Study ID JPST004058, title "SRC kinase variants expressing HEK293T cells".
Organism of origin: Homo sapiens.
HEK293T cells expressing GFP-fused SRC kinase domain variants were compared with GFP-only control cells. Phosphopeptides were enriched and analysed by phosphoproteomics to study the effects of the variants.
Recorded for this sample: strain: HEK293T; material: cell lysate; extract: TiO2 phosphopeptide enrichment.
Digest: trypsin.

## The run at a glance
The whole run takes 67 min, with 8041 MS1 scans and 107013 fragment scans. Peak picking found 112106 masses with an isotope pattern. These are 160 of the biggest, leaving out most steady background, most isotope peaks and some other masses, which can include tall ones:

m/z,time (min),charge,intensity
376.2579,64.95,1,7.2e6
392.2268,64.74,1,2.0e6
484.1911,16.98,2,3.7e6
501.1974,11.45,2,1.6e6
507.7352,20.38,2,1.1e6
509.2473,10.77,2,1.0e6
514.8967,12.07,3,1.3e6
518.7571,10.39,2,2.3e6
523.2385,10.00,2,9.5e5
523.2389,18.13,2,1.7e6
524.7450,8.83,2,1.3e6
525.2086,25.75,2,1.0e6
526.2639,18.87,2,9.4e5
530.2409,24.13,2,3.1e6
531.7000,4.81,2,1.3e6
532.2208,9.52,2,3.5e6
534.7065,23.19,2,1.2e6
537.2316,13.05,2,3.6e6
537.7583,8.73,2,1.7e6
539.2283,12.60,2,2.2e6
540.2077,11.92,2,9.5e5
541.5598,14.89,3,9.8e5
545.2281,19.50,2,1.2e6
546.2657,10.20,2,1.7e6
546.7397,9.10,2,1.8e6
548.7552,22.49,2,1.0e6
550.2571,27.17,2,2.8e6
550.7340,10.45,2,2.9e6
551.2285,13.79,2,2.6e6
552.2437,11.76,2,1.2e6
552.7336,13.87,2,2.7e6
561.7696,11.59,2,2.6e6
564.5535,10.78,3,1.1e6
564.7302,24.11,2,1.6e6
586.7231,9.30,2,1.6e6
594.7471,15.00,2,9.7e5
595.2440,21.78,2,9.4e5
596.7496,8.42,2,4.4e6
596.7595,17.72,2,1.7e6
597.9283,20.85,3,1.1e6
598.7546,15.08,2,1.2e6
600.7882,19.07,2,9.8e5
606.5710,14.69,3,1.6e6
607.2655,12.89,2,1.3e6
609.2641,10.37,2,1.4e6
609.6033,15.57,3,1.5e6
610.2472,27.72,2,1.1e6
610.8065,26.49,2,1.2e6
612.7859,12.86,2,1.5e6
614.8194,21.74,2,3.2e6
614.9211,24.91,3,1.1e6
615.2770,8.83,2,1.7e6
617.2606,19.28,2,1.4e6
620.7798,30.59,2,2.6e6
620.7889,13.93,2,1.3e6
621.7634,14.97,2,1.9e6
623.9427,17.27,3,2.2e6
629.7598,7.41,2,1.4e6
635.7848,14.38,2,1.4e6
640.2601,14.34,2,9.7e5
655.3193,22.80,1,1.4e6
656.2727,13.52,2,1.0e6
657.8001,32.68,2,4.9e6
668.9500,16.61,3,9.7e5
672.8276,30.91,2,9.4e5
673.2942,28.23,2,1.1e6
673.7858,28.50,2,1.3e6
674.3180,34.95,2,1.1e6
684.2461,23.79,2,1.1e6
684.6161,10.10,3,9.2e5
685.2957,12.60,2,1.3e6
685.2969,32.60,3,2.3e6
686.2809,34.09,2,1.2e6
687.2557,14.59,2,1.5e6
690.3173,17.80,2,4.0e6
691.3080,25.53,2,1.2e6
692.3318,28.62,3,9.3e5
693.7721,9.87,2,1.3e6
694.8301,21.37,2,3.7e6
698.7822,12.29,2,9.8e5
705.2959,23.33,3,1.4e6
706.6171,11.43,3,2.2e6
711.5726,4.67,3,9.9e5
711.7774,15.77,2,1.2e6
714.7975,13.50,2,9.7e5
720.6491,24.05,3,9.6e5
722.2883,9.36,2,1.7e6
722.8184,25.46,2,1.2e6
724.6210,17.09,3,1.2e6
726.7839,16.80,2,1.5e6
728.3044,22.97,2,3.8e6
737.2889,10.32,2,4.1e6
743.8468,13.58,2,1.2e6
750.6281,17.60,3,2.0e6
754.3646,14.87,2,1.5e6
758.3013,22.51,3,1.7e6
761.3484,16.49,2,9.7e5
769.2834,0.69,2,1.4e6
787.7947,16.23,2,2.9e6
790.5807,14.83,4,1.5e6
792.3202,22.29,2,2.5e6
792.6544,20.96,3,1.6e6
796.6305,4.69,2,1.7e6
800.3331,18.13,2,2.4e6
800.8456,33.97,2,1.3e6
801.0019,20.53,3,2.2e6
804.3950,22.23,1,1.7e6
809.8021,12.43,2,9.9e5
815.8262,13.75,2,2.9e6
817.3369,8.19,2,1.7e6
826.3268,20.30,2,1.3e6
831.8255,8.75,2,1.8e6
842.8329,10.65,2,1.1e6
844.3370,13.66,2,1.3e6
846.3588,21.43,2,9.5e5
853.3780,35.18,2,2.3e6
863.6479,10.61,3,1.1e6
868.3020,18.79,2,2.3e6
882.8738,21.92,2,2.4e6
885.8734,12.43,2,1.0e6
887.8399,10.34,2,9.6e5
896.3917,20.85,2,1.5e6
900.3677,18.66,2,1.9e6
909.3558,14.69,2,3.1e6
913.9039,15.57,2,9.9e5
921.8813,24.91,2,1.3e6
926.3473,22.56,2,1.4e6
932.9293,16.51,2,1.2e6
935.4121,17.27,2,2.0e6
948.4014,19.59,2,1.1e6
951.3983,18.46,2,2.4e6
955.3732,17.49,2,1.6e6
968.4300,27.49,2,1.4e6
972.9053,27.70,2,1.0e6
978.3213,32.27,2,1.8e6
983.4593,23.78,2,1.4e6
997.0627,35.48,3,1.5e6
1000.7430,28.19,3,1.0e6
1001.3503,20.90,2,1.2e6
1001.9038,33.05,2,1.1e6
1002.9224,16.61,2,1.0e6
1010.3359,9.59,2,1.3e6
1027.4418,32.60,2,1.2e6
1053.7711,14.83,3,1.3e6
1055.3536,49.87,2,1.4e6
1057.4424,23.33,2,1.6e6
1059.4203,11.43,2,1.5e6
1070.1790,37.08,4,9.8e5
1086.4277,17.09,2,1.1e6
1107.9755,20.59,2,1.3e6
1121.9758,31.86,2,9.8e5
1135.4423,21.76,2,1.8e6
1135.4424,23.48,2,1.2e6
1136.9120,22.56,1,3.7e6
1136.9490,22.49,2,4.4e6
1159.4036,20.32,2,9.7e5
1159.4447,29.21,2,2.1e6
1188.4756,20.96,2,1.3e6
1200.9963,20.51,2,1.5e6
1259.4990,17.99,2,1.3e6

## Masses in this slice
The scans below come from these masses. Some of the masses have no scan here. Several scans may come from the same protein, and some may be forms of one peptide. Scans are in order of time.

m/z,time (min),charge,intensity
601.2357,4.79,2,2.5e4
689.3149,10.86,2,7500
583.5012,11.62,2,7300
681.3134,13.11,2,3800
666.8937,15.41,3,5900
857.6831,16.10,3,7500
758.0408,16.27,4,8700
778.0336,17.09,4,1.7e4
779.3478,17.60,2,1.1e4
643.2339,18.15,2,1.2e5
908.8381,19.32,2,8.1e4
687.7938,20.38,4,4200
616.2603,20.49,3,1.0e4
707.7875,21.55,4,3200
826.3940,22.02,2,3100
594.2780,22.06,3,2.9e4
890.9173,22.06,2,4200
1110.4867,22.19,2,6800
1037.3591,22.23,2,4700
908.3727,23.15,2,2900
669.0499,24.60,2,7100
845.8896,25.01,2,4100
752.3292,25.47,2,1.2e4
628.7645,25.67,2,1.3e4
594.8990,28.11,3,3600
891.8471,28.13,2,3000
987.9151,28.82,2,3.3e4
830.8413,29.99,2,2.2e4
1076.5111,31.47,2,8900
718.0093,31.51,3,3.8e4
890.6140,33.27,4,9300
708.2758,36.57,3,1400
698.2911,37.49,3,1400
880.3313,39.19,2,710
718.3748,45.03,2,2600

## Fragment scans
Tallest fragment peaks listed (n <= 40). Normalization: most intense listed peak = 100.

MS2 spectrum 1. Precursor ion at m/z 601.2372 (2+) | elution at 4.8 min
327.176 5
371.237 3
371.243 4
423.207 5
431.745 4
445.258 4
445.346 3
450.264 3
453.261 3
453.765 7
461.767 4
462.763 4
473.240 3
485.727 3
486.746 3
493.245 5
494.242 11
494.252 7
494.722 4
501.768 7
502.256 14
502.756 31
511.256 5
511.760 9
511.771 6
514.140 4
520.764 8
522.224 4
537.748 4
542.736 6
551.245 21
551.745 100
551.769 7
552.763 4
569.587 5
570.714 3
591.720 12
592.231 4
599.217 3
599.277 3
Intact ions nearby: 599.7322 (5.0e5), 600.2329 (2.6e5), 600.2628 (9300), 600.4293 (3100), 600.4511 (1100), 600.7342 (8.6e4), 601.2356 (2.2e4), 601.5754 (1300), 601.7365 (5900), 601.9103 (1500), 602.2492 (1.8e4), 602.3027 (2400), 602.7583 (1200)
Peak identities: 592.231: precursor-H2O++
Candidates, best first:
1. QMSSQNS[Phospho]PSR: less likely, 30%
2. QMSSQNSPS[Phospho]R: less likely, 10%
3. QMSS[Phospho]QNSPSR: less likely, 10%
4. QMS[Phospho]SQNSPSR: less likely, 10%
The peaks do not settle the modification site.
Source protein: Nuclear receptor coactivator 1 (NCOA1, Q15788), if the peptide is right

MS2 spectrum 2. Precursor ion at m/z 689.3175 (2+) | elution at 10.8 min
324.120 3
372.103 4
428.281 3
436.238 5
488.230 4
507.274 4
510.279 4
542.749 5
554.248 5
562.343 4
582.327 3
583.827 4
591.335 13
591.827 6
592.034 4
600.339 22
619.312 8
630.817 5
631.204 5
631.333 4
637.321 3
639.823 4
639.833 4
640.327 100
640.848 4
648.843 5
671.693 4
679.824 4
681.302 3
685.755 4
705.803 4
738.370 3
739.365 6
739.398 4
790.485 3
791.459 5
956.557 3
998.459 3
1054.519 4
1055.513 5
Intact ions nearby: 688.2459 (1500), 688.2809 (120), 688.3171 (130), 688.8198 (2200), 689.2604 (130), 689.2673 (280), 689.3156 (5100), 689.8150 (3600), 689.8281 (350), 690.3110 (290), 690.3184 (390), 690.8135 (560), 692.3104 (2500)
Peak identities: 619.312: y(6)-H2O, 436.238: y(4), 679.824: precursor-H2O++, 639.833: precursor-H3PO4++, 738.370: y(7), 637.321: y(6)
Candidates, best first:
1. KTS[Phospho]LETSNSTTK via the M+1 peak: less likely, 35%
2. KT[Phospho]SLETSNSTTK via the M+1 peak: less likely, 15%
The peaks do not settle the modification site.
Source protein: tRNA:m(4)X modification enzyme TRM13 homolog (TRMT13, Q9NUP7), if the peptide is right

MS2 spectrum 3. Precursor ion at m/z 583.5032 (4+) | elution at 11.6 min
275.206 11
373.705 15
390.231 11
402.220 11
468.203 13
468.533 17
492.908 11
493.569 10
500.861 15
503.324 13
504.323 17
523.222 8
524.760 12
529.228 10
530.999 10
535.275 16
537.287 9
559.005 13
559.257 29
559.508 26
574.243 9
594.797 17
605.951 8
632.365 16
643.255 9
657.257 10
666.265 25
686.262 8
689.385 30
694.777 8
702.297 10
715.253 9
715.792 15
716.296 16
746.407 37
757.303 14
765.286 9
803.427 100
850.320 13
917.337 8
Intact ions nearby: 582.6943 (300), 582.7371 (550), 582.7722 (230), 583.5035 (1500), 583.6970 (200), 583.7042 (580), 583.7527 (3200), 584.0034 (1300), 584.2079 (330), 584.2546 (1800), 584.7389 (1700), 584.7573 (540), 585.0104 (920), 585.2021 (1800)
Peak identities: 803.427: y(8), 746.407: y(7), 689.385: y(6), 559.257: precursor-H3PO4++++ 13C, 559.508: precursor-H3PO4++++ 13C2, 666.265: b(14)-H3PO4++, 594.797: y(13)++, 632.365: y(5), 716.296: b(15)-H3PO4++ 13C, 373.705: y(7)++, 715.792: b(15)-H3PO4++, 757.303: b(8)-H3PO4, 850.320: b(18)++, 559.005: precursor-H3PO4++++, 503.324: y(4), 492.908: y(15)+++, 402.220: y(8)++, 275.206: y(2), 390.231: y(3), 715.253: b(14)++, 537.287: y(12)++, 523.222: b(10)-H3PO4++, 917.337: b(9)-H3PO4, 686.262: b(21)+++, 605.951: y(18)+++
Candidates, best first:
1. GGS[Phospho]PHHSDC[Carbamidomethyl]KN[Deamidated]GGGVGGGELDKK: highly likely, 90%
Source protein: Zinc finger protein 703 (ZNF703, Q9H7S9)

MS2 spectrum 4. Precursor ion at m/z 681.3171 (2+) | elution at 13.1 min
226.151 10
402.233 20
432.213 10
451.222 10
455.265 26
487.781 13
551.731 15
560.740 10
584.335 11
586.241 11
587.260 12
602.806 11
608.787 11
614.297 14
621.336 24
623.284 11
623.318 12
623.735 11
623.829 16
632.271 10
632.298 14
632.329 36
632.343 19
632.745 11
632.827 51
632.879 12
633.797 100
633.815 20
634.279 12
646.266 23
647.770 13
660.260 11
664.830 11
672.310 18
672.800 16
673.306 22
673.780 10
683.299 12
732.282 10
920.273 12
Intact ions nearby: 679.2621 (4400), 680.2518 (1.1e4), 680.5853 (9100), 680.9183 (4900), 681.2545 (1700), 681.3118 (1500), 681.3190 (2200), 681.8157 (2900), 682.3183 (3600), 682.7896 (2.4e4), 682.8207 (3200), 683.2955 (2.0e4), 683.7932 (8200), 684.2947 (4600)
Peak identities: 632.827: precursor-H3PO4++ 13C, 632.329: precursor-H3PO4++, 673.306: precursor-NH3++ 13C, 402.233: y(4), 672.310: precursor-H2O++, 672.800: precursor-NH3++, 732.282: b(6)
Candidates, best first:
1. RSHS[Phospho]PSIDGTPK: about even, 55%
Source protein: Poly(A) polymerase gamma (PAPOLG, Q9BWT3), if the peptide is right

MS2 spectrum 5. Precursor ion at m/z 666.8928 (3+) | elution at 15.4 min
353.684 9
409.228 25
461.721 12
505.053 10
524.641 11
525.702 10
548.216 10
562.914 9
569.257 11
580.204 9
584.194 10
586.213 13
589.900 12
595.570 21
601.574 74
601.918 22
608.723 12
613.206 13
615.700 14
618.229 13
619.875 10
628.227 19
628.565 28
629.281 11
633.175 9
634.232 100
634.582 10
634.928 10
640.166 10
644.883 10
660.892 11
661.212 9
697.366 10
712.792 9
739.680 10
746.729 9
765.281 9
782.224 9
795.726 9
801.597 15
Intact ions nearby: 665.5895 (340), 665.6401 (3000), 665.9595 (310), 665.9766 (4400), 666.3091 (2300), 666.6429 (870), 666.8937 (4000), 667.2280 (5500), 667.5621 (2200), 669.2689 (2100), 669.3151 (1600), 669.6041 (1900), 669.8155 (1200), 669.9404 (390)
Peak identities: 634.232: precursor-H3PO4+++, 409.228: y(3), 461.721: y(8)-H3PO4++, 524.641: b(10)-H2O++, 660.892: precursor-H2O+++, 746.729: b(14)-H3PO4++, 661.212: precursor-NH3+++, 353.684: y(6)-H3PO4++, 795.726: b(14)++
Candidates, best first:
1. GSS[Phospho]DGRGS[Phospho]DSES[Phospho]DLPHR: less likely, 10%
2. GS[Phospho]SDGRGS[Phospho]DSES[Phospho]DLPHR: less likely, 10%
3. GS[Phospho]S[Phospho]DGRGSDSES[Phospho]DLPHR: less likely, 5%
4. GSS[Phospho]DGRGS[Phospho]DS[Phospho]ESDLPHR: less likely, 5%
The peaks do not settle the modification site.
Source protein: LIM and calponin homology domains-containing protein 1 (LIMCH1, Q9UPQ0), if the peptide is right

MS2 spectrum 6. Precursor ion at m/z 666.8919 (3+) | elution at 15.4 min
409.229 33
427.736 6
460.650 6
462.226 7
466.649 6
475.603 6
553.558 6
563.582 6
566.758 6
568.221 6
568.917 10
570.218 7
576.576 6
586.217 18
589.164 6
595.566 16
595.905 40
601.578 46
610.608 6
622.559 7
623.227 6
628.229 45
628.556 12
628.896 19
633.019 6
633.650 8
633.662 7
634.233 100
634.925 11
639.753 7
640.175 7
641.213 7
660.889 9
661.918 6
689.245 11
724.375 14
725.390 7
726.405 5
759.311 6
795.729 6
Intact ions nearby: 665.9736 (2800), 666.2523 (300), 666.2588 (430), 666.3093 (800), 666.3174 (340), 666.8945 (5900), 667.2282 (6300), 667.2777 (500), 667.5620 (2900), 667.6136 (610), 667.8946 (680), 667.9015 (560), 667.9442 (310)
Peak identities: no assignments
Candidates, best first: no confident match

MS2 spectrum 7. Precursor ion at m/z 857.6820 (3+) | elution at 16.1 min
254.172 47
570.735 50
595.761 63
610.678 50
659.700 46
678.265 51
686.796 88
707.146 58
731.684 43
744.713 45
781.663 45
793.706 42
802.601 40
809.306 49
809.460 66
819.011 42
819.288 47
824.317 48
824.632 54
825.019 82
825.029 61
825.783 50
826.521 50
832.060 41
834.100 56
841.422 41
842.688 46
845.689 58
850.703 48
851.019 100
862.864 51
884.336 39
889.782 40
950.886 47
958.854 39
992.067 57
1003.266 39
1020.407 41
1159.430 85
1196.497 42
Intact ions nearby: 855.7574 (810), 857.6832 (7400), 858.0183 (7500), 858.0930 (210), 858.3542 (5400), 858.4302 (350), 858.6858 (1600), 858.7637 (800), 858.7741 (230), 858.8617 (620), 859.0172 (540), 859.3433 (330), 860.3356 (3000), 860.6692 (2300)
Peak identities: 1159.430: y(19)++, 825.019: precursor-H3PO4+++, 950.886: b(16)-H3PO4++, 1020.407: y(17)++
Candidates, best first:
1. RPPT[Phospho]PEAQS[Phospho]EEERSDEEPEAK: about even, 40%
2. RPPT[Phospho]PEAQSEEERS[Phospho]DEEPEAK: less likely, 15%
The peaks do not settle the modification site.
Source protein: PAXIP1-associated glutamate-rich protein 1 (PAGR1, Q9BTK6), if the peptide is right

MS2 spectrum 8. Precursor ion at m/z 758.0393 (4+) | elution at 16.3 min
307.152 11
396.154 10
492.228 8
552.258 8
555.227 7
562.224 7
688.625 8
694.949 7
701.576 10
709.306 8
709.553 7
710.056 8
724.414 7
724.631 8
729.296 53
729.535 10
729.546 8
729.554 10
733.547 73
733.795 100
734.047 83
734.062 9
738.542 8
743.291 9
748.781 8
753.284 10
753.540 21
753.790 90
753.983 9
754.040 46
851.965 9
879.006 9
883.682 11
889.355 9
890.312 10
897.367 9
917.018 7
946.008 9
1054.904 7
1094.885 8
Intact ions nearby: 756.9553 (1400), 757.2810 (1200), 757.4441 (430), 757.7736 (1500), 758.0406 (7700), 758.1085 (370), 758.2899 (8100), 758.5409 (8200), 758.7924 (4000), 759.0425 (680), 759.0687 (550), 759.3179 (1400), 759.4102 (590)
Peak identities: 733.795: precursor-H3PO4++++ 13C, 753.790: precursor-NH3++++, 734.047: precursor-H3PO4++++ 13C2, 733.547: precursor-H3PO4++++, 754.040: precursor-NH3++++ 13C, 753.540: precursor-H2O++++, 396.154: b(3), 1054.904: b(18)++
Candidates, best first:
1. EHEEGRDS[Phospho]EEGPRC[Carbamidomethyl]GSSEDLHDS[Phospho]VR: less likely, 30%
2. EHEEGRDSEEGPRC[Carbamidomethyl]GS[Phospho]SEDLHDS[Phospho]VR: less likely, 15%
3. EHEEGRDSEEGPRC[Carbamidomethyl]GSS[Phospho]EDLHDS[Phospho]VR: less likely, 10%
The peaks do not settle the modification site.
Source protein: Hepatoma-derived growth factor-related protein 2 (HDGFL2, Q7Z4V5), if the peptide is right

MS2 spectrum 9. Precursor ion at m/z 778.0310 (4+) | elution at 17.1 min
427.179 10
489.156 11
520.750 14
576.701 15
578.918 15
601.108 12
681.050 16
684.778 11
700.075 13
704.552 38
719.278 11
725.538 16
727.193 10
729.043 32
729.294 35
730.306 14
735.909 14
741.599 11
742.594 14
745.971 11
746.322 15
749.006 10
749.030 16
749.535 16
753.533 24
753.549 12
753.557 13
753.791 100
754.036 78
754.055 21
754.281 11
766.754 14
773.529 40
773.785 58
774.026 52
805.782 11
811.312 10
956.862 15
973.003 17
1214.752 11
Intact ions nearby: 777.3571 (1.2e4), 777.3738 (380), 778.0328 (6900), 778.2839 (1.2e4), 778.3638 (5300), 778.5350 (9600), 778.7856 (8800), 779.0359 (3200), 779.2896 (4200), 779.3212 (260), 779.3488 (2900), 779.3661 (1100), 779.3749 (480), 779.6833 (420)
Peak identities: no assignments
Candidates, best first: unknown

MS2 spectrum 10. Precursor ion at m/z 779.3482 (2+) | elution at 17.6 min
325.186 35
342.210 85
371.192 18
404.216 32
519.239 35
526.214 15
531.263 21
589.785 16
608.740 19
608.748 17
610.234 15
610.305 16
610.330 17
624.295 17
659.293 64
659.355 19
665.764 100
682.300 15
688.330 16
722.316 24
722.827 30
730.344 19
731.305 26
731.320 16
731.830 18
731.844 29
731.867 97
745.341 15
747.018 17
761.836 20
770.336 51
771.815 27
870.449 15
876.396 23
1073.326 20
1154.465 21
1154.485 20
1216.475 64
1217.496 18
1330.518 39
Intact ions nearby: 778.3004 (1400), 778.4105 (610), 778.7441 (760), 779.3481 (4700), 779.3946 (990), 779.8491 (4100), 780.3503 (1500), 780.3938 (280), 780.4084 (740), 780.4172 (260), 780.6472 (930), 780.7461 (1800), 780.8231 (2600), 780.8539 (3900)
Peak identities: 665.764: y(10)++, 342.210: b(3), 1216.475: y(9), 770.336: precursor-H2O++, 1330.518: y(10), 325.186: b(3)-NH3, 519.239: y(4), 404.216: y(3), 876.396: y(7), 1154.485: b(9), 730.344: precursor-H3PO4++, 608.740: y(9)++, 682.300: b(5)
Candidates, best first:
1. KVNPY[Phospho]EEVDQEK: highly likely, 90%
Source protein: Mitochondrial genome maintenance exonuclease 1 (MGME1, Q9BQP7)

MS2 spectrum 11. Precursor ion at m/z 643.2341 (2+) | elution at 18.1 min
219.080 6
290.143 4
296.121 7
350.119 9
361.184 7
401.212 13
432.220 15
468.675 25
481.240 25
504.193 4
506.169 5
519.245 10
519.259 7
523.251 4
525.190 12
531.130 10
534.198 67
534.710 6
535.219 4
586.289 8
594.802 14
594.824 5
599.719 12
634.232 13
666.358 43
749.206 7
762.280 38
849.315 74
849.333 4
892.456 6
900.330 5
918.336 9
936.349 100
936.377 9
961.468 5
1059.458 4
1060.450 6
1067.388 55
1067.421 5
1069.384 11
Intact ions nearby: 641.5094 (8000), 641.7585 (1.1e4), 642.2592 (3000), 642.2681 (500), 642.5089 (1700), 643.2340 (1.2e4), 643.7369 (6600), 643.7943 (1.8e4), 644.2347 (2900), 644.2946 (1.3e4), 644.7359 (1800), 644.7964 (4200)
Peak identities: 936.349: y(8), 849.315: y(7), 534.198: y(9)++, 1067.388: y(9), 762.280: y(6), 468.675: y(8)++, 432.220: y(4), 634.232: precursor-H2O++, 525.190: y(9)-H2O++, 599.719: y(10)++, 918.336: y(8)-H2O, 350.119: b(3), 519.259: y(5), 361.184: y(3), 749.206: b(6)-H2O, 219.080: b(2), 506.169: b(5)-H2O, 290.143: y(2)
Candidates, best first:
1. SMMSSY[Phospho]SAADR: almost certain, 99%
Source protein: Protein SON (SON, P18583)

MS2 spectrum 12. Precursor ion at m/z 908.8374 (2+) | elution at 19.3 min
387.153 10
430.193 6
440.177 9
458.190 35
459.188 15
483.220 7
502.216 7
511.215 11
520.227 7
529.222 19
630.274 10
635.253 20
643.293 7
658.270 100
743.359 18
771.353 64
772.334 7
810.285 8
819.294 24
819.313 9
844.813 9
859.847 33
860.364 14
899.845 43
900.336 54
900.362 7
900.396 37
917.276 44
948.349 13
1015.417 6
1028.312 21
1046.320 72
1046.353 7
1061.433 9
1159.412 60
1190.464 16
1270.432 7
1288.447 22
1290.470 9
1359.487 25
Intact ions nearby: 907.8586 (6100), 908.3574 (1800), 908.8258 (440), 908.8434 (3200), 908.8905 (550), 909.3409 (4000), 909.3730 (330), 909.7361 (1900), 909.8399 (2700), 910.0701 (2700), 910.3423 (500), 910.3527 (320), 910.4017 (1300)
Peak identities: 658.270: b(7), 1046.320: y(8), 771.353: b(8), 1159.412: y(9), 900.336: precursor-NH3++, 917.276: y(7), 900.396: b(9), 458.190: b(5), 859.847: precursor-H3PO4++, 1359.487: y(11), 819.294: y(7)-H3PO4, 1288.447: y(10), 1028.312: y(8)-H2O, 635.253: y(5), 529.222: b(6), 743.359: a(8), 1190.464: y(10)-H3PO4, 948.349: y(8)-H3PO4, 511.215: b(6)-H2O, 630.274: a(7), 844.813: y(14)++, 440.177: b(5)-H2O, 1061.433: y(9)-H3PO4, 502.216: y(4)-H2O, 1270.432: y(10)-H2O, 520.227: y(4), 430.193: a(5), 1015.417: b(10)
Candidates, best first:
1. GAAEEAELEDS[Phospho]DDEEK: highly likely, 90%
Source protein: Tuftelin-interacting protein 11 (TFIP11, Q9UBB9)

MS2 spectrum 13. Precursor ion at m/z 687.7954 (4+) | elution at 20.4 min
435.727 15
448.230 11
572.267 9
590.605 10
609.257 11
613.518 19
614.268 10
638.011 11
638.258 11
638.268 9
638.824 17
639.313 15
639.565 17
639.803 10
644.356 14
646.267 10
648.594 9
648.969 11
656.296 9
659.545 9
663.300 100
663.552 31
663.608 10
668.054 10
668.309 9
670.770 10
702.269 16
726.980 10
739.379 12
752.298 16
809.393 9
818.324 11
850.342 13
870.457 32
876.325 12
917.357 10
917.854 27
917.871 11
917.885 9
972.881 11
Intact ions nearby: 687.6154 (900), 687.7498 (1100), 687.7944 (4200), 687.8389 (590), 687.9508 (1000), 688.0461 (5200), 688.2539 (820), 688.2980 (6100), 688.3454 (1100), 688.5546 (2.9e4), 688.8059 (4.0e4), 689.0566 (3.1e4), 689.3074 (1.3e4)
Peak identities: 663.300: precursor-H3PO4++++, 870.457: y(8), 663.552: precursor-H3PO4++++ 13C, 702.269: b(20)+++, 639.313: b(7)-H3PO4, 435.727: y(8)++, 644.356: y(6), 850.342: y(24)+++, 448.230: y(4), 638.258: y(24)++++ 13C, 638.011: y(24)++++, 670.770: b(13)++, 638.268: y(24)++++ 13C
Candidates, best first:
1. KAPS[Phospho]ASDSDSKADS[Phospho]DGAKPEPVAMAR: less likely, 15%
2. KAPSAS[Phospho]DSDSKADS[Phospho]DGAKPEPVAMAR: less likely, 15%
3. KAPSASDS[Phospho]DSKADS[Phospho]DGAKPEPVAMAR: less likely, 5%
4. KAPSASDSDS[Phospho]KADS[Phospho]DGAKPEPVAMAR: less likely, 5%
The peaks do not settle the modification site.
Source protein: Hepatoma-derived growth factor-related protein 2 (HDGFL2, Q7Z4V5), if the peptide is right

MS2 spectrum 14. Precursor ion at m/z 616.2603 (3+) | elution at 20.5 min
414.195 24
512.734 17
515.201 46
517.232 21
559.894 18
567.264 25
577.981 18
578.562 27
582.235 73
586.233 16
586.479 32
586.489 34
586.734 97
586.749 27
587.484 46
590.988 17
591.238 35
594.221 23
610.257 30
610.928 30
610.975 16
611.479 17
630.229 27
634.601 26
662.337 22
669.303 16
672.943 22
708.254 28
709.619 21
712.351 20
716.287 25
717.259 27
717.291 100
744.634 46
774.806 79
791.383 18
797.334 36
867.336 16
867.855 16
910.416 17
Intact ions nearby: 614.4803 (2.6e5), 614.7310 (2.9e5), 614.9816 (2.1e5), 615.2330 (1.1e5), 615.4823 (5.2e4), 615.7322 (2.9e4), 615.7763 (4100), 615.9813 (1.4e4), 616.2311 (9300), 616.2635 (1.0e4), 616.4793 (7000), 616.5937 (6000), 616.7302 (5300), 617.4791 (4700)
Peak identities: 717.291: y(10)++, 774.806: y(11)++, 515.201: y(3), 610.257: precursor-H2O+++, 578.562: y(13)+++, 630.229: y(4), 414.195: b(4), 867.336: y(13)++
Candidates, best first:
1. LGQDPY[Phospho]RLGHDPY[Phospho]R: highly likely, 90%
Source protein: Protein SON (SON, P18583)

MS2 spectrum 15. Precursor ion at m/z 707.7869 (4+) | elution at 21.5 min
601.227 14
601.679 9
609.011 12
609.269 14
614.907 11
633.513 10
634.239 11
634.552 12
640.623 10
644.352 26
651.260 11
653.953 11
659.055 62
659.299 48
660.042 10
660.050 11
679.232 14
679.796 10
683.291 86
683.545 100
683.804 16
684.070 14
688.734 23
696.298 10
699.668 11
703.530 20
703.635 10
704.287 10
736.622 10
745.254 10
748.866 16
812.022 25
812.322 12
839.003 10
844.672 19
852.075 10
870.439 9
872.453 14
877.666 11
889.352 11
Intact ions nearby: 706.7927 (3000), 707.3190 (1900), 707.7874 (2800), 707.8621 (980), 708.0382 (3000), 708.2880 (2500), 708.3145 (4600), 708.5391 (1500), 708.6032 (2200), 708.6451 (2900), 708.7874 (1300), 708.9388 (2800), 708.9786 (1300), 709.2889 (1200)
Peak identities: no assignments
Candidates, best first: not identified

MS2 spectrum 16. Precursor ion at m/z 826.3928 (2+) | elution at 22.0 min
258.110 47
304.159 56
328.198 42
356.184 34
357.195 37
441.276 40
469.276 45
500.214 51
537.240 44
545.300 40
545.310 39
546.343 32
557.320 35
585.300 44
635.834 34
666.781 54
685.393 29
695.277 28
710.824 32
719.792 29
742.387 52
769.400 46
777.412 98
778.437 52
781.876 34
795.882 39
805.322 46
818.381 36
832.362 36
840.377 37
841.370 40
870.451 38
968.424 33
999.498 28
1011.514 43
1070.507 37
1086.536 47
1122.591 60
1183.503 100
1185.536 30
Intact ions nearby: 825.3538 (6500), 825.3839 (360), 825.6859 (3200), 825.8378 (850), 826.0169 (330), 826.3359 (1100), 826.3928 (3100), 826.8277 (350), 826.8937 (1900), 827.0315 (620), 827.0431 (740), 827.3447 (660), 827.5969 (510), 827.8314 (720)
Peak identities: 1183.503: y(9), 777.412: precursor-H3PO4++, 1122.591: b(12)-H3PO4, 304.159: y(2), 742.387: y(6)-H3PO4, 469.276: b(6), 545.300: y(4), 870.451: y(7)-H3PO4, 840.377: y(6), 781.876: y(14)-H2O++, 968.424: y(7), 710.824: y(12)-H2O++, 695.277: y(5)-NH3
Candidates, best first:
1. AAAAALSQQQS[Phospho]LQER: highly likely, 90%
Source protein: Splicing factor Cactin (CACTIN, Q8WUQ7)

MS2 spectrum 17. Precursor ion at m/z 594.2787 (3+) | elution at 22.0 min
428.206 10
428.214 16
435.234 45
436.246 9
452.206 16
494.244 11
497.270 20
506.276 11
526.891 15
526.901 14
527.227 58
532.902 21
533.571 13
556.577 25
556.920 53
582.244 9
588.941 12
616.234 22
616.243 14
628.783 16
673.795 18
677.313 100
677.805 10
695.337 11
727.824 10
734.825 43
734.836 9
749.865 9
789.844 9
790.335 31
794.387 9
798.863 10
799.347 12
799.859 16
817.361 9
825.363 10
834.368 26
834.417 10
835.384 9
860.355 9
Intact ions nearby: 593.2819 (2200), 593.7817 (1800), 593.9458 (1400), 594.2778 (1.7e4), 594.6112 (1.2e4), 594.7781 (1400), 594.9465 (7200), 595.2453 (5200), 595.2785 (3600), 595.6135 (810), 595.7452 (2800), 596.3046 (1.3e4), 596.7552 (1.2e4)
Peak identities: 677.313: y(10)++, 435.234: y(3), 734.825: y(11)++, 790.335: y(12)-NH3++, 834.368: y(13)++, 532.902: y(12)+++, 673.795: b(11)++, 628.783: y(9)++, 428.214: b(4), 825.363: y(13)-H2O++, 798.863: y(12)++, 789.844: y(12)-H2O++
Candidates, best first:
1. LAQDPY[Phospho]RLGHDPYR: highly likely, 90%
Source protein: Protein SON (SON, P18583)

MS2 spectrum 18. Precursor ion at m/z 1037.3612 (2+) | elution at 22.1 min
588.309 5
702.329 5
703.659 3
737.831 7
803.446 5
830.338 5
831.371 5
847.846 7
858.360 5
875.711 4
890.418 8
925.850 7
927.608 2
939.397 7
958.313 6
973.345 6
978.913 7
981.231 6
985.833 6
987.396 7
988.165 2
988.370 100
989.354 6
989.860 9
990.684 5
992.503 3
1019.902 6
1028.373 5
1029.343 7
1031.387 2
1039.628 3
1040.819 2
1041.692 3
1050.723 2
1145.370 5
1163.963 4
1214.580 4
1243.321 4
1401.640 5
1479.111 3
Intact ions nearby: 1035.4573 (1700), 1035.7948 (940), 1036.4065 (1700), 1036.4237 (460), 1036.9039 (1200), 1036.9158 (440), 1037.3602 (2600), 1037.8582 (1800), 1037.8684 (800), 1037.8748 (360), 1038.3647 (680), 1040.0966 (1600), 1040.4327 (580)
Peak identities: 988.370: precursor-H3PO4++, 847.846: y(15)-H3PO4++, 1401.640: y(12), 1145.370: b(11)-H3PO4, 831.371: y(7), 702.329: y(6), 1243.321: b(11)
Candidates, best first:
1. GS[Phospho]GGS[Phospho]S[Phospho]GDELREDDEPVK: less likely, 35%
Source protein: Hepatoma-derived growth factor-related protein 2 (HDGFL2, Q7Z4V5), if the peptide is right

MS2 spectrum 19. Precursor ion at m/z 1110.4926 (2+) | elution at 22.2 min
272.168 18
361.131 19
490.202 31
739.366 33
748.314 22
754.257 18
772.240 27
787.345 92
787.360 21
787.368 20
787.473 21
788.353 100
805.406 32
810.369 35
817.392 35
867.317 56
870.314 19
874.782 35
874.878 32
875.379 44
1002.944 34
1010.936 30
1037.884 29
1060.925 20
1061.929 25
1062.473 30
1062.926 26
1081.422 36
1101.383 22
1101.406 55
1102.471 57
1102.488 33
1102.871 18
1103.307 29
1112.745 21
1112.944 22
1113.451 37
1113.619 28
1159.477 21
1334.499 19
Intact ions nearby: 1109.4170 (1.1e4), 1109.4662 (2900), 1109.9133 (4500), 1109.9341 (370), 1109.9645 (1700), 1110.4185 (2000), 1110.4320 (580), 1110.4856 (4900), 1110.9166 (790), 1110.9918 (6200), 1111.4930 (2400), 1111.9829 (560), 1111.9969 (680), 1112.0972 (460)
Peak identities: 875.379: y(17)++ 13C, 810.369: b(10), 874.878: y(17)++, 1010.936: y(20)++, 1159.477: y(10), 272.168: y(2)
Candidates, best first:
1. AGASGQPPSGPPGTGNEYGVS[Phospho]PR: about even, 50%
2. AGASGQPPSGPPGTGNEY[Phospho]GVSPR: less likely, 5%
The peaks do not settle the modification site.
Source protein: Junctional cadherin 5-associated protein (JCAD, Q9P266), if the peptide is right

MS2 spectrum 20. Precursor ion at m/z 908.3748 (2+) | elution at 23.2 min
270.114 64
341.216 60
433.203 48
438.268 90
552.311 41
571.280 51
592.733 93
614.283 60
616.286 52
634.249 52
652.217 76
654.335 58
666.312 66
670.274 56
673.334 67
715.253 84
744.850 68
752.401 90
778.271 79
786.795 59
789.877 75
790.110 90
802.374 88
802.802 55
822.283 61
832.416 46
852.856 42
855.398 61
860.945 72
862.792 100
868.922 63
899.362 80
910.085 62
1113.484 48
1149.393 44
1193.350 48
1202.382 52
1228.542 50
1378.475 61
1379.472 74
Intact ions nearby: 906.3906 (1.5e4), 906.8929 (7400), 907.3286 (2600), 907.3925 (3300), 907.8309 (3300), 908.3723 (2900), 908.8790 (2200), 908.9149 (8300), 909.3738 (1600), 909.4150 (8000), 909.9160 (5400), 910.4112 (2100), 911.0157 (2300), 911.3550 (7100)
Peak identities: 438.268: y(4), 899.362: precursor-H2O++, 778.271: b(12)-NH3++, 1379.472: b(10) 13C, 1378.475: b(10), 341.216: y(3), 786.795: b(12)++, 1149.393: b(8), 552.311: y(5)
Candidates, best first:
1. YNQTHY[Phospho]DFDNPPPK: about even, 50%
2. YNQT[Phospho]HYDFDNPPPK: about even, 40%
The peaks do not settle the modification site.
Source protein: Splicing factor Cactin (CACTIN, Q8WUQ7)

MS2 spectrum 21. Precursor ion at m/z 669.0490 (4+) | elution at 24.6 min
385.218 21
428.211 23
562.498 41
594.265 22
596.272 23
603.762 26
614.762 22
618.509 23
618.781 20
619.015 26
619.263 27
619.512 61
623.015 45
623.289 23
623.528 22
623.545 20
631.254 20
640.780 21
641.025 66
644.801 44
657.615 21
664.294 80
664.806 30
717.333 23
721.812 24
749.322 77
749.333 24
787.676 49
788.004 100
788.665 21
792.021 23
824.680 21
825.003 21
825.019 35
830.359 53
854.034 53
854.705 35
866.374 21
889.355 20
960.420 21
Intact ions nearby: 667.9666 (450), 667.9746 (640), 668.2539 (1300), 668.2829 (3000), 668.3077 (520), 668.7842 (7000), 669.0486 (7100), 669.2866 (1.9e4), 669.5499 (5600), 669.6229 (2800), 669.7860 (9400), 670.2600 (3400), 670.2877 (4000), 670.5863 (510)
Peak identities: 788.004: y(18)+++ 13C, 664.294: y(10)++, 830.359: y(19)+++, 854.034: y(20)+++, 787.676: y(18)+++, 623.015: y(19)++++, 664.806: precursor-NH3++++, 749.333: y(17)+++, 721.812: y(11)++, 428.211: b(4), 640.780: y(20)++++, 866.374: y(14)-H2O++
Candidates, best first:
1. LAQDPY[Phospho]RLGHDPYRLGHDAY[Phospho]R: about even, 60%
2. LAQDPY[Phospho]RLGHDPY[Phospho]RLGHDAYR: less likely, 30%
The peaks do not settle the modification site.
Source protein: Protein SON (SON, P18583)

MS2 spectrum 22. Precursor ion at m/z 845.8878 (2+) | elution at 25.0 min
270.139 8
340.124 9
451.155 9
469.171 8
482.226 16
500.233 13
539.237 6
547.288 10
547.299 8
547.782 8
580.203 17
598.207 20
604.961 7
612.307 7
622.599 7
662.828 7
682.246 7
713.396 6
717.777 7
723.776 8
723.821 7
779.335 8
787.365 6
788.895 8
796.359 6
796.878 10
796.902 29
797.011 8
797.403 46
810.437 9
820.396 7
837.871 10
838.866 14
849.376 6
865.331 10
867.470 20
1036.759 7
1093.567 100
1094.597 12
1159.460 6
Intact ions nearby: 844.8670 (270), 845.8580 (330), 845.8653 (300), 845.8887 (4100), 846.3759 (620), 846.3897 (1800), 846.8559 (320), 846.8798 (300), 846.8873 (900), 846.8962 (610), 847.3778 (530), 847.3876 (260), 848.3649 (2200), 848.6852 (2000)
Peak identities: 1093.567: y(11), 797.403: precursor-H3PO4++ 13C, 796.902: precursor-H3PO4++, 598.207: b(5), 867.470: y(9), 580.203: b(5)-H2O, 500.233: b(5)-H3PO4, 547.288: y(11)++, 340.124: a(3), 451.155: b(4)-H2O, 469.171: b(4), 713.396: y(7)
Candidates, best first:
1. SS[Phospho]ITEPEGPGGPNIQK: about even, 55%
2. S[Phospho]SITEPEGPGGPNIQK: less likely, 25%
3. SSIT[Phospho]EPEGPGGPNIQK: less likely, 5%
The peaks do not settle the modification site.
Source protein: Apoptosis-stimulating of p53 protein 1 (PPP1R13B, Q96KQ4)

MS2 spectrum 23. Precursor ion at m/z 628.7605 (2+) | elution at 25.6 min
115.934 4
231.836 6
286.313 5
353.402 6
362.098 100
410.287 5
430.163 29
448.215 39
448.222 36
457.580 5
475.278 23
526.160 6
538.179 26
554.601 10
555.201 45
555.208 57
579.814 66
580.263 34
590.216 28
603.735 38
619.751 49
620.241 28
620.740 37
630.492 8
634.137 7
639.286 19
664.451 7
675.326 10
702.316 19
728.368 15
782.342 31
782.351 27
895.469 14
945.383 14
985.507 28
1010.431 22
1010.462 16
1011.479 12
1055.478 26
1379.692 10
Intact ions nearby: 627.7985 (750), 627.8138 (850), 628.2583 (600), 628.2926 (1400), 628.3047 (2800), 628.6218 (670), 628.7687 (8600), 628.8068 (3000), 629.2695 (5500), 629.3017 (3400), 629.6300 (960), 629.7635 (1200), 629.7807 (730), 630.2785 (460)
Peak identities: 362.098: b(3), 555.208: y(3), 619.751: precursor-H2O++, 448.215: y(6)++, 620.740: precursor-NH3++ 13C, 782.342: y(5), 620.241: precursor-NH3++, 538.179: y(3)-NH3, 1010.431: y(7), 702.316: b(6)
Candidates, best first:
1. MDDLNLHY[Phospho]R: almost certain, 99%
Source protein: SPRY domain-containing protein 3 (SPRYD3, Q8NCJ5)

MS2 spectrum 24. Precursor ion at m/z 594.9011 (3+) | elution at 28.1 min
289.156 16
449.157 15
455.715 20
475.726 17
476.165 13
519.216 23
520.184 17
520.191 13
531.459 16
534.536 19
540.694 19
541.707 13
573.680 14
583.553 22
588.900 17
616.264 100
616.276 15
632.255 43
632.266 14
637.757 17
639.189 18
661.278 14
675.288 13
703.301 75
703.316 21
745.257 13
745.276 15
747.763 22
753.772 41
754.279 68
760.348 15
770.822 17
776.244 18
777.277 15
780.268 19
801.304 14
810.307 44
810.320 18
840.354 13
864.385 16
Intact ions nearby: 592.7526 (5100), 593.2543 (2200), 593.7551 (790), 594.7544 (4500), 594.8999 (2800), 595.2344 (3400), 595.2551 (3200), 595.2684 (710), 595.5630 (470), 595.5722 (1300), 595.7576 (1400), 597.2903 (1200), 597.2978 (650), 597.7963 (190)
Peak identities: 616.264: y(5), 703.301: y(6), 754.279: y(11)++ 13C, 632.255: y(10)++, 753.772: y(11)++, 519.216: y(4), 747.763: b(11)++, 780.268: b(5), 540.694: b(7)++, 810.320: y(12)++, 588.900: precursor-H2O+++, 520.184: b(3), 289.156: y(2), 801.304: y(12)-H2O++, 840.354: y(7), 745.257: y(11)-NH3++
Candidates, best first:
1. YLY[Phospho]MEYHSPDDNR: almost certain, 98%
Source protein: TGF-beta-activated kinase 1 and MAP3K7-binding protein 3 (TAB3, Q8N5C8)

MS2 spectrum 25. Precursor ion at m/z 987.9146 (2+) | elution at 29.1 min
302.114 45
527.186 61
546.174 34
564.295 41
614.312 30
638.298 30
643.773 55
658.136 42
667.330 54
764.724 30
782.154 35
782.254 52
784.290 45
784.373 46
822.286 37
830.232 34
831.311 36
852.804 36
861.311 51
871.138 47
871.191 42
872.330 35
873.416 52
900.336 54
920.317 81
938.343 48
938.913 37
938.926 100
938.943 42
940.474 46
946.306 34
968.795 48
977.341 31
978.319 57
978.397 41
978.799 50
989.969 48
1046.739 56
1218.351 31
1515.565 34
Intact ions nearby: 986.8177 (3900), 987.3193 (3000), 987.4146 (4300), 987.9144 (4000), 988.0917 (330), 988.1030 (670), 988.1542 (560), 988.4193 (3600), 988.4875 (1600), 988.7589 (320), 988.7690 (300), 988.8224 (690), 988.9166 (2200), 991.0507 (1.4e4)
Peak identities: no assignments
Candidates, best first: no confident match

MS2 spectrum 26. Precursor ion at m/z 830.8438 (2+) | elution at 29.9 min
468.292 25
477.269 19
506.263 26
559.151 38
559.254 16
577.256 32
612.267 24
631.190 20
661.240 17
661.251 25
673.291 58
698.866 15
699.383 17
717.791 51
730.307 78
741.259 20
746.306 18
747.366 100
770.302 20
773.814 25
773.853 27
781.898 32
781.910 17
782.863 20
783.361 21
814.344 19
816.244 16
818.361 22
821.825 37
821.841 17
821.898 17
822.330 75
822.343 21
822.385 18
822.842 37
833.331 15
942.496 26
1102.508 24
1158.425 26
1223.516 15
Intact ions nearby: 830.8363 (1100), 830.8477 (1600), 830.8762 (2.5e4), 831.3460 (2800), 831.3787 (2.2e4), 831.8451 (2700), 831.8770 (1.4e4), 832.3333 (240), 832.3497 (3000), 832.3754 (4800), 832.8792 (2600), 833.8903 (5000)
Peak identities: 730.307: y(11)++, 822.330: precursor-NH3++, 673.291: y(10)++, 559.151: b(4), 822.842: precursor-H2O++ 13C2, 942.496: y(8), 773.814: y(12)++, 1102.508: y(9), 822.343: precursor-H2O++ 13C, 631.190: internal NY[Phospho]C[Carbamidomethyl]L, 821.841: precursor-H2O++
Candidates, best first:
1. NSNY[Phospho]C[Carbamidomethyl]LPSYTAYK: highly likely, 85%
Source protein: Ubiquitin carboxyl-terminal hydrolase 15 (USP15, Q9Y4E8)

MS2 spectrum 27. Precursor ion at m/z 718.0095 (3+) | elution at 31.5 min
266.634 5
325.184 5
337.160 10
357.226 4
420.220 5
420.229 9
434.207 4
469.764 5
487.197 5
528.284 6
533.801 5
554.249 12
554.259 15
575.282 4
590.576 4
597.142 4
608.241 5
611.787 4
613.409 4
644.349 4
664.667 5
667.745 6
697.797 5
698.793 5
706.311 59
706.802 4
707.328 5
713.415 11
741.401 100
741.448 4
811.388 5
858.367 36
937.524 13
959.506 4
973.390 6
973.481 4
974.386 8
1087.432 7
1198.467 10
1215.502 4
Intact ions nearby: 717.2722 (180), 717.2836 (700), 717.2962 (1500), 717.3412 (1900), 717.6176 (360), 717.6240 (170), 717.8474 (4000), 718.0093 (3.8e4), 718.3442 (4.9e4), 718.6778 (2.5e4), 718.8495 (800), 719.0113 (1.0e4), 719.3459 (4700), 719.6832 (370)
Peak identities: 741.401: b(7), 706.311: y(11)++, 858.367: y(6), 554.259: internal PVQND, 937.524: b(9), 337.160: b(3), 1198.467: y(9)-NH3, 974.386: y(7) 13C, 1087.432: y(8), 973.390: y(7), 811.388: y(13)++, 608.241: y(9)++, 420.220: internal QPPP, 487.197: y(7)++, 325.184: internal PVQ, 697.797: y(11)-NH3++, 1215.502: y(9), 434.207: b(4)
Candidates, best first:
1. HAQPPPIPVQNDPELY[Phospho]EK: highly likely, 90%
Source protein: SR-related and CTD-associated factor 8 (SCAF8, Q9UPN6)

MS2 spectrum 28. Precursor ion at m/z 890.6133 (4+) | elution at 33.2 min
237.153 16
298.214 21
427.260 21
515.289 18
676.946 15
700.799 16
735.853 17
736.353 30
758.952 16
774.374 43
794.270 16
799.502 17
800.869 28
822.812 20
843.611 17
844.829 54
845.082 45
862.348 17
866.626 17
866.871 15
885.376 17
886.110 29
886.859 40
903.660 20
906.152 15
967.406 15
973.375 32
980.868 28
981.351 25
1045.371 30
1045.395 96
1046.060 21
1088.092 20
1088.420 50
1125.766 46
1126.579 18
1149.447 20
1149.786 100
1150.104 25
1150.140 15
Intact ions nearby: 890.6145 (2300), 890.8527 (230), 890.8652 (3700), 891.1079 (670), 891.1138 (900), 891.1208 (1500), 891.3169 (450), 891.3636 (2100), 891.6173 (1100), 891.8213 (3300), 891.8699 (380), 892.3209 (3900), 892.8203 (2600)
Peak identities: 1088.420: y(28)+++ 13C, 1125.766: y(29)+++, 1045.371: y(18)++, 886.110: precursor-H2O++++, 980.868: y(17)++, 298.214: b(3), 427.260: b(4), 822.812: y(14)++, 1149.447: y(30)+++, 1088.092: y(28)+++, 862.348: y(30)++++, 735.853: b(13)++
Candidates, best first:
1. IALESEGRPEEQMESDNC[Carbamidomethyl]SGGDDDWTHLSS[Phospho]K: less likely, 30%
2. IALESEGRPEEQMESDNC[Carbamidomethyl]SGGDDDWTHLS[Phospho]SK: less likely, 20%
3. IALESEGRPEEQMESDNC[Carbamidomethyl]S[Phospho]GGDDDWTHLSSK: less likely, 5%
The peaks do not settle the modification site.
Source protein: Sequestosome-1 (SQSTM1, Q13501), if the peptide is right

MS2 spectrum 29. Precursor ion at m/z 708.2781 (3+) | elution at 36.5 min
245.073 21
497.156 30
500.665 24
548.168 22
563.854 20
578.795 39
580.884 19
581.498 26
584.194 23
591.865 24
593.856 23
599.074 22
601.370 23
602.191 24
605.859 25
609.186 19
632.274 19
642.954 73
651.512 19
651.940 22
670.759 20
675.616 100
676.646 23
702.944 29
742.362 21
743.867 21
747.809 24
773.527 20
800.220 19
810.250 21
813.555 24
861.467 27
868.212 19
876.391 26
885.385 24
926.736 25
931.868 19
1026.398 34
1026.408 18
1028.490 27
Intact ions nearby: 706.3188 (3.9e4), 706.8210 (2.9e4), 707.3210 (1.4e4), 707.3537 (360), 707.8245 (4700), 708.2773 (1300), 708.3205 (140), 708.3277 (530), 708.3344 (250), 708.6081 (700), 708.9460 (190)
Peak identities: 675.616: precursor-H3PO4+++, 578.795: y(9)++, 1026.398: y(16)++, 1028.490: y(8), 548.168: b(9)++, 742.362: y(12)-H3PO4++
Candidates, best first:
1. ASES[Phospho]SS[Phospho]EEKDDYEIFVK: less likely, 20%
2. ASESS[Phospho]S[Phospho]EEKDDYEIFVK: less likely, 20%
3. AS[Phospho]ESSS[Phospho]EEKDDYEIFVK: less likely, 15%
4. ASES[Phospho]S[Phospho]SEEKDDYEIFVK: less likely, 15%
The peaks do not settle the modification site.
Source protein: Protein SON (SON, P18583), if the peptide is right

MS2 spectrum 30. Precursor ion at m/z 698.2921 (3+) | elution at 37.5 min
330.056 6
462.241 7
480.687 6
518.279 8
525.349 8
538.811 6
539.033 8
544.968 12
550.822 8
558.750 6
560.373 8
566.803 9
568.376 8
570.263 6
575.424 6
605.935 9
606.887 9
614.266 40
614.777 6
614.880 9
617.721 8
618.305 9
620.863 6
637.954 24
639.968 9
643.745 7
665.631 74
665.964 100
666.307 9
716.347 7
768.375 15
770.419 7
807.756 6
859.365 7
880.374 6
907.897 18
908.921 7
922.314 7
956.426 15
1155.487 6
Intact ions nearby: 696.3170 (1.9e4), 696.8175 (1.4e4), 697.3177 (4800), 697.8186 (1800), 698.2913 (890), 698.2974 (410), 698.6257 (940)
Peak identities: 665.964: precursor-H3PO4+++ 13C, 665.631: precursor-H3PO4+++, 614.266: b(11)-H3PO4++, 637.954: y(16)+++, 907.897: y(15)++, 768.375: y(6), 956.426: y(16)++, 859.365: y(14)++
Candidates, best first:
1. T[Phospho]PPGLQHEY[Phospho]AAPADYFR: highly likely, 90%
Source protein: Nucleoporin p58/p45 (NUP58, Q9BVL2)

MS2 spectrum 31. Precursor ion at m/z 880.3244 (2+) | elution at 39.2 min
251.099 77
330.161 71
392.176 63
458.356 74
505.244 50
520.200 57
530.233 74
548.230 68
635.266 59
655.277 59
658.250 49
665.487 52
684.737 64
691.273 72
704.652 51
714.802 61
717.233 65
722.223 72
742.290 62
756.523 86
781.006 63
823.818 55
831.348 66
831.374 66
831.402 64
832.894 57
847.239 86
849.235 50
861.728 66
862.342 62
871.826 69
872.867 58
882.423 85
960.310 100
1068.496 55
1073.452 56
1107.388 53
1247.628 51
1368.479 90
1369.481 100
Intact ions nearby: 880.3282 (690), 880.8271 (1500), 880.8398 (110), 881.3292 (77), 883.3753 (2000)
Peak identities: 960.310: y(7), 1369.481: y(11) 13C, 1368.479: y(11), 847.239: y(6), 251.099: a(2), 871.826: precursor-NH3++, 548.230: b(5)-H2O, 831.348: precursor-H3PO4++, 684.737: y(11)++, 392.176: b(3), 862.342: y(7)-H3PO4, 635.266: b(6)-H2O, 520.200: y(4), 1073.452: b(9), 1107.388: y(8)
Candidates, best first:
1. DYLSSSFLC[Carbamidomethyl]S[Phospho]DDDR: highly likely, 90%
Source protein: Serine/threonine-protein kinase greatwall (MASTL, Q96GX5)

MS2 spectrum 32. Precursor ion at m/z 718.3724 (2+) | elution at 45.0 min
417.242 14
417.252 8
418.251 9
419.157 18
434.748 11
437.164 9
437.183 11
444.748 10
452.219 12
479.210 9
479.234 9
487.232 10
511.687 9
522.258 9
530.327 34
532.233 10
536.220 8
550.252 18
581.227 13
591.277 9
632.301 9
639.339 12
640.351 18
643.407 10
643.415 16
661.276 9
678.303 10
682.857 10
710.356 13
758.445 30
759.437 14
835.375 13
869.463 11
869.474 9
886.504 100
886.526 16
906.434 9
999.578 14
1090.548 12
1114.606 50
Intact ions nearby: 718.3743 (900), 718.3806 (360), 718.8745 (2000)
Peak identities: 530.327: y(5), 417.242: y(4), 1090.548: b(9), 906.434: b(7), 417.252: y(7)++
Candidates, best first:
1. QDKAC[Carbamidomethyl]RFLAAQK: less likely, 25%
Source protein: Armadillo repeat-containing protein 6 (ARMC6, Q6NXE6), if the peptide is right

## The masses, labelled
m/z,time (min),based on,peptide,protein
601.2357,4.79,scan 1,QMSSQNS[Phospho]PSR (only a guess),"NCOA1, if the peptide is right"
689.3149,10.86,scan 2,KTS[Phospho]LETSNSTTK via the M+1 peak (only a guess),"TRMT13, if the peptide is right"
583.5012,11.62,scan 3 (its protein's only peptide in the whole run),GGS[Phospho]PHHSDC[Carbamidomethyl]KN[Deamidated]GGGVGGGELDKK,ZNF703 (rests on one peptide)
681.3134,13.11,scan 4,RSHS[Phospho]PSIDGTPK (uncertain),"PAPOLG, if the peptide is right"
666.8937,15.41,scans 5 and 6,GSS[Phospho]DGRGS[Phospho]DSES[Phospho]DLPHR (only a guess),"LIMCH1, if the peptide is right"
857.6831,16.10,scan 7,RPPT[Phospho]PEAQS[Phospho]EEERSDEEPEAK (only a guess),"PAGR1, if the peptide is right"
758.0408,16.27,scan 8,EHEEGRDS[Phospho]EEGPRC[Carbamidomethyl]GSSEDLHDS[Phospho]VR (only a guess),"HDGFL2, if the peptide is right"
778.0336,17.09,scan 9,unknown,-
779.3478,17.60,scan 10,KVNPY[Phospho]EEVDQEK,MGME1
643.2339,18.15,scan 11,SMMSSY[Phospho]SAADR,SON
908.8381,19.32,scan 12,GAAEEAELEDS[Phospho]DDEEK,TFIP11
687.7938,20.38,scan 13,KAPS[Phospho]ASDSDSKADS[Phospho]DGAKPEPVAMAR (only a guess),"HDGFL2, if the peptide is right"
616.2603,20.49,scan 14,LGQDPY[Phospho]RLGHDPY[Phospho]R,SON
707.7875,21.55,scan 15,unknown,-
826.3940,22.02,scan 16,AAAAALSQQQS[Phospho]LQER,CACTIN
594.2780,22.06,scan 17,LAQDPY[Phospho]RLGHDPYR,SON
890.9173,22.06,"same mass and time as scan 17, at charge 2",LAQDPY[Phospho]RLGHDPYR,SON
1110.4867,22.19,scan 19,AGASGQPPSGPPGTGNEYGVS[Phospho]PR (uncertain),"JCAD, if the peptide is right"
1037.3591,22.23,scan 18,GS[Phospho]GGS[Phospho]S[Phospho]GDELREDDEPVK (only a guess),"HDGFL2, if the peptide is right"
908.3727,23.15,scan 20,YNQTHY[Phospho]DFDNPPPK (site uncertain),CACTIN
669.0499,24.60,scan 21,LAQDPY[Phospho]RLGHDPYRLGHDAY[Phospho]R (site uncertain),SON
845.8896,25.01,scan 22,SS[Phospho]ITEPEGPGGPNIQK (site uncertain),PPP1R13B
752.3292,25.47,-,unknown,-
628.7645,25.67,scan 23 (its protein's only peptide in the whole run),MDDLNLHY[Phospho]R,SPRYD3 (rests on one peptide)
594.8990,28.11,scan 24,YLY[Phospho]MEYHSPDDNR,TAB3
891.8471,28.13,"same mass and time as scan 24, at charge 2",YLY[Phospho]MEYHSPDDNR,TAB3
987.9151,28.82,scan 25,unknown,-
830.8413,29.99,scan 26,NSNY[Phospho]C[Carbamidomethyl]LPSYTAYK,USP15
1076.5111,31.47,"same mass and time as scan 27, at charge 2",HAQPPPIPVQNDPELY[Phospho]EK,SCAF8
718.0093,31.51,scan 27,HAQPPPIPVQNDPELY[Phospho]EK,SCAF8
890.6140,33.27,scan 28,IALESEGRPEEQMESDNC[Carbamidomethyl]SGGDDDWTHLSS[Phospho]K (only a guess),"SQSTM1, if the peptide is right"
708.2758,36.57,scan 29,ASES[Phospho]SS[Phospho]EEKDDYEIFVK (only a guess),"SON, if the peptide is right"
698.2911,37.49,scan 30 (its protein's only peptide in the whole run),T[Phospho]PPGLQHEY[Phospho]AAPADYFR,NUP58 (rests on one peptide)
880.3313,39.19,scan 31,DYLSSSFLC[Carbamidomethyl]S[Phospho]DDDR,MASTL
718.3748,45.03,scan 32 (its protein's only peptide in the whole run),QDKAC[Carbamidomethyl]RFLAAQK (only a guess),"ARMC6, if the peptide is right (rests on one peptide)"

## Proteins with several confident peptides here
- Scans 11, 14, 17 and 21: 4 peptides of Protein SON (SON, P18583). These scans cover residues 923-957 and 1091-1101 of its 2426 residues. Scan 29 may belong here too.
- Scans 16 and 20: 2 peptides of Splicing factor Cactin (CACTIN, Q8WUQ7). These scans cover residues 129-143 and 658-671 of its 758 residues.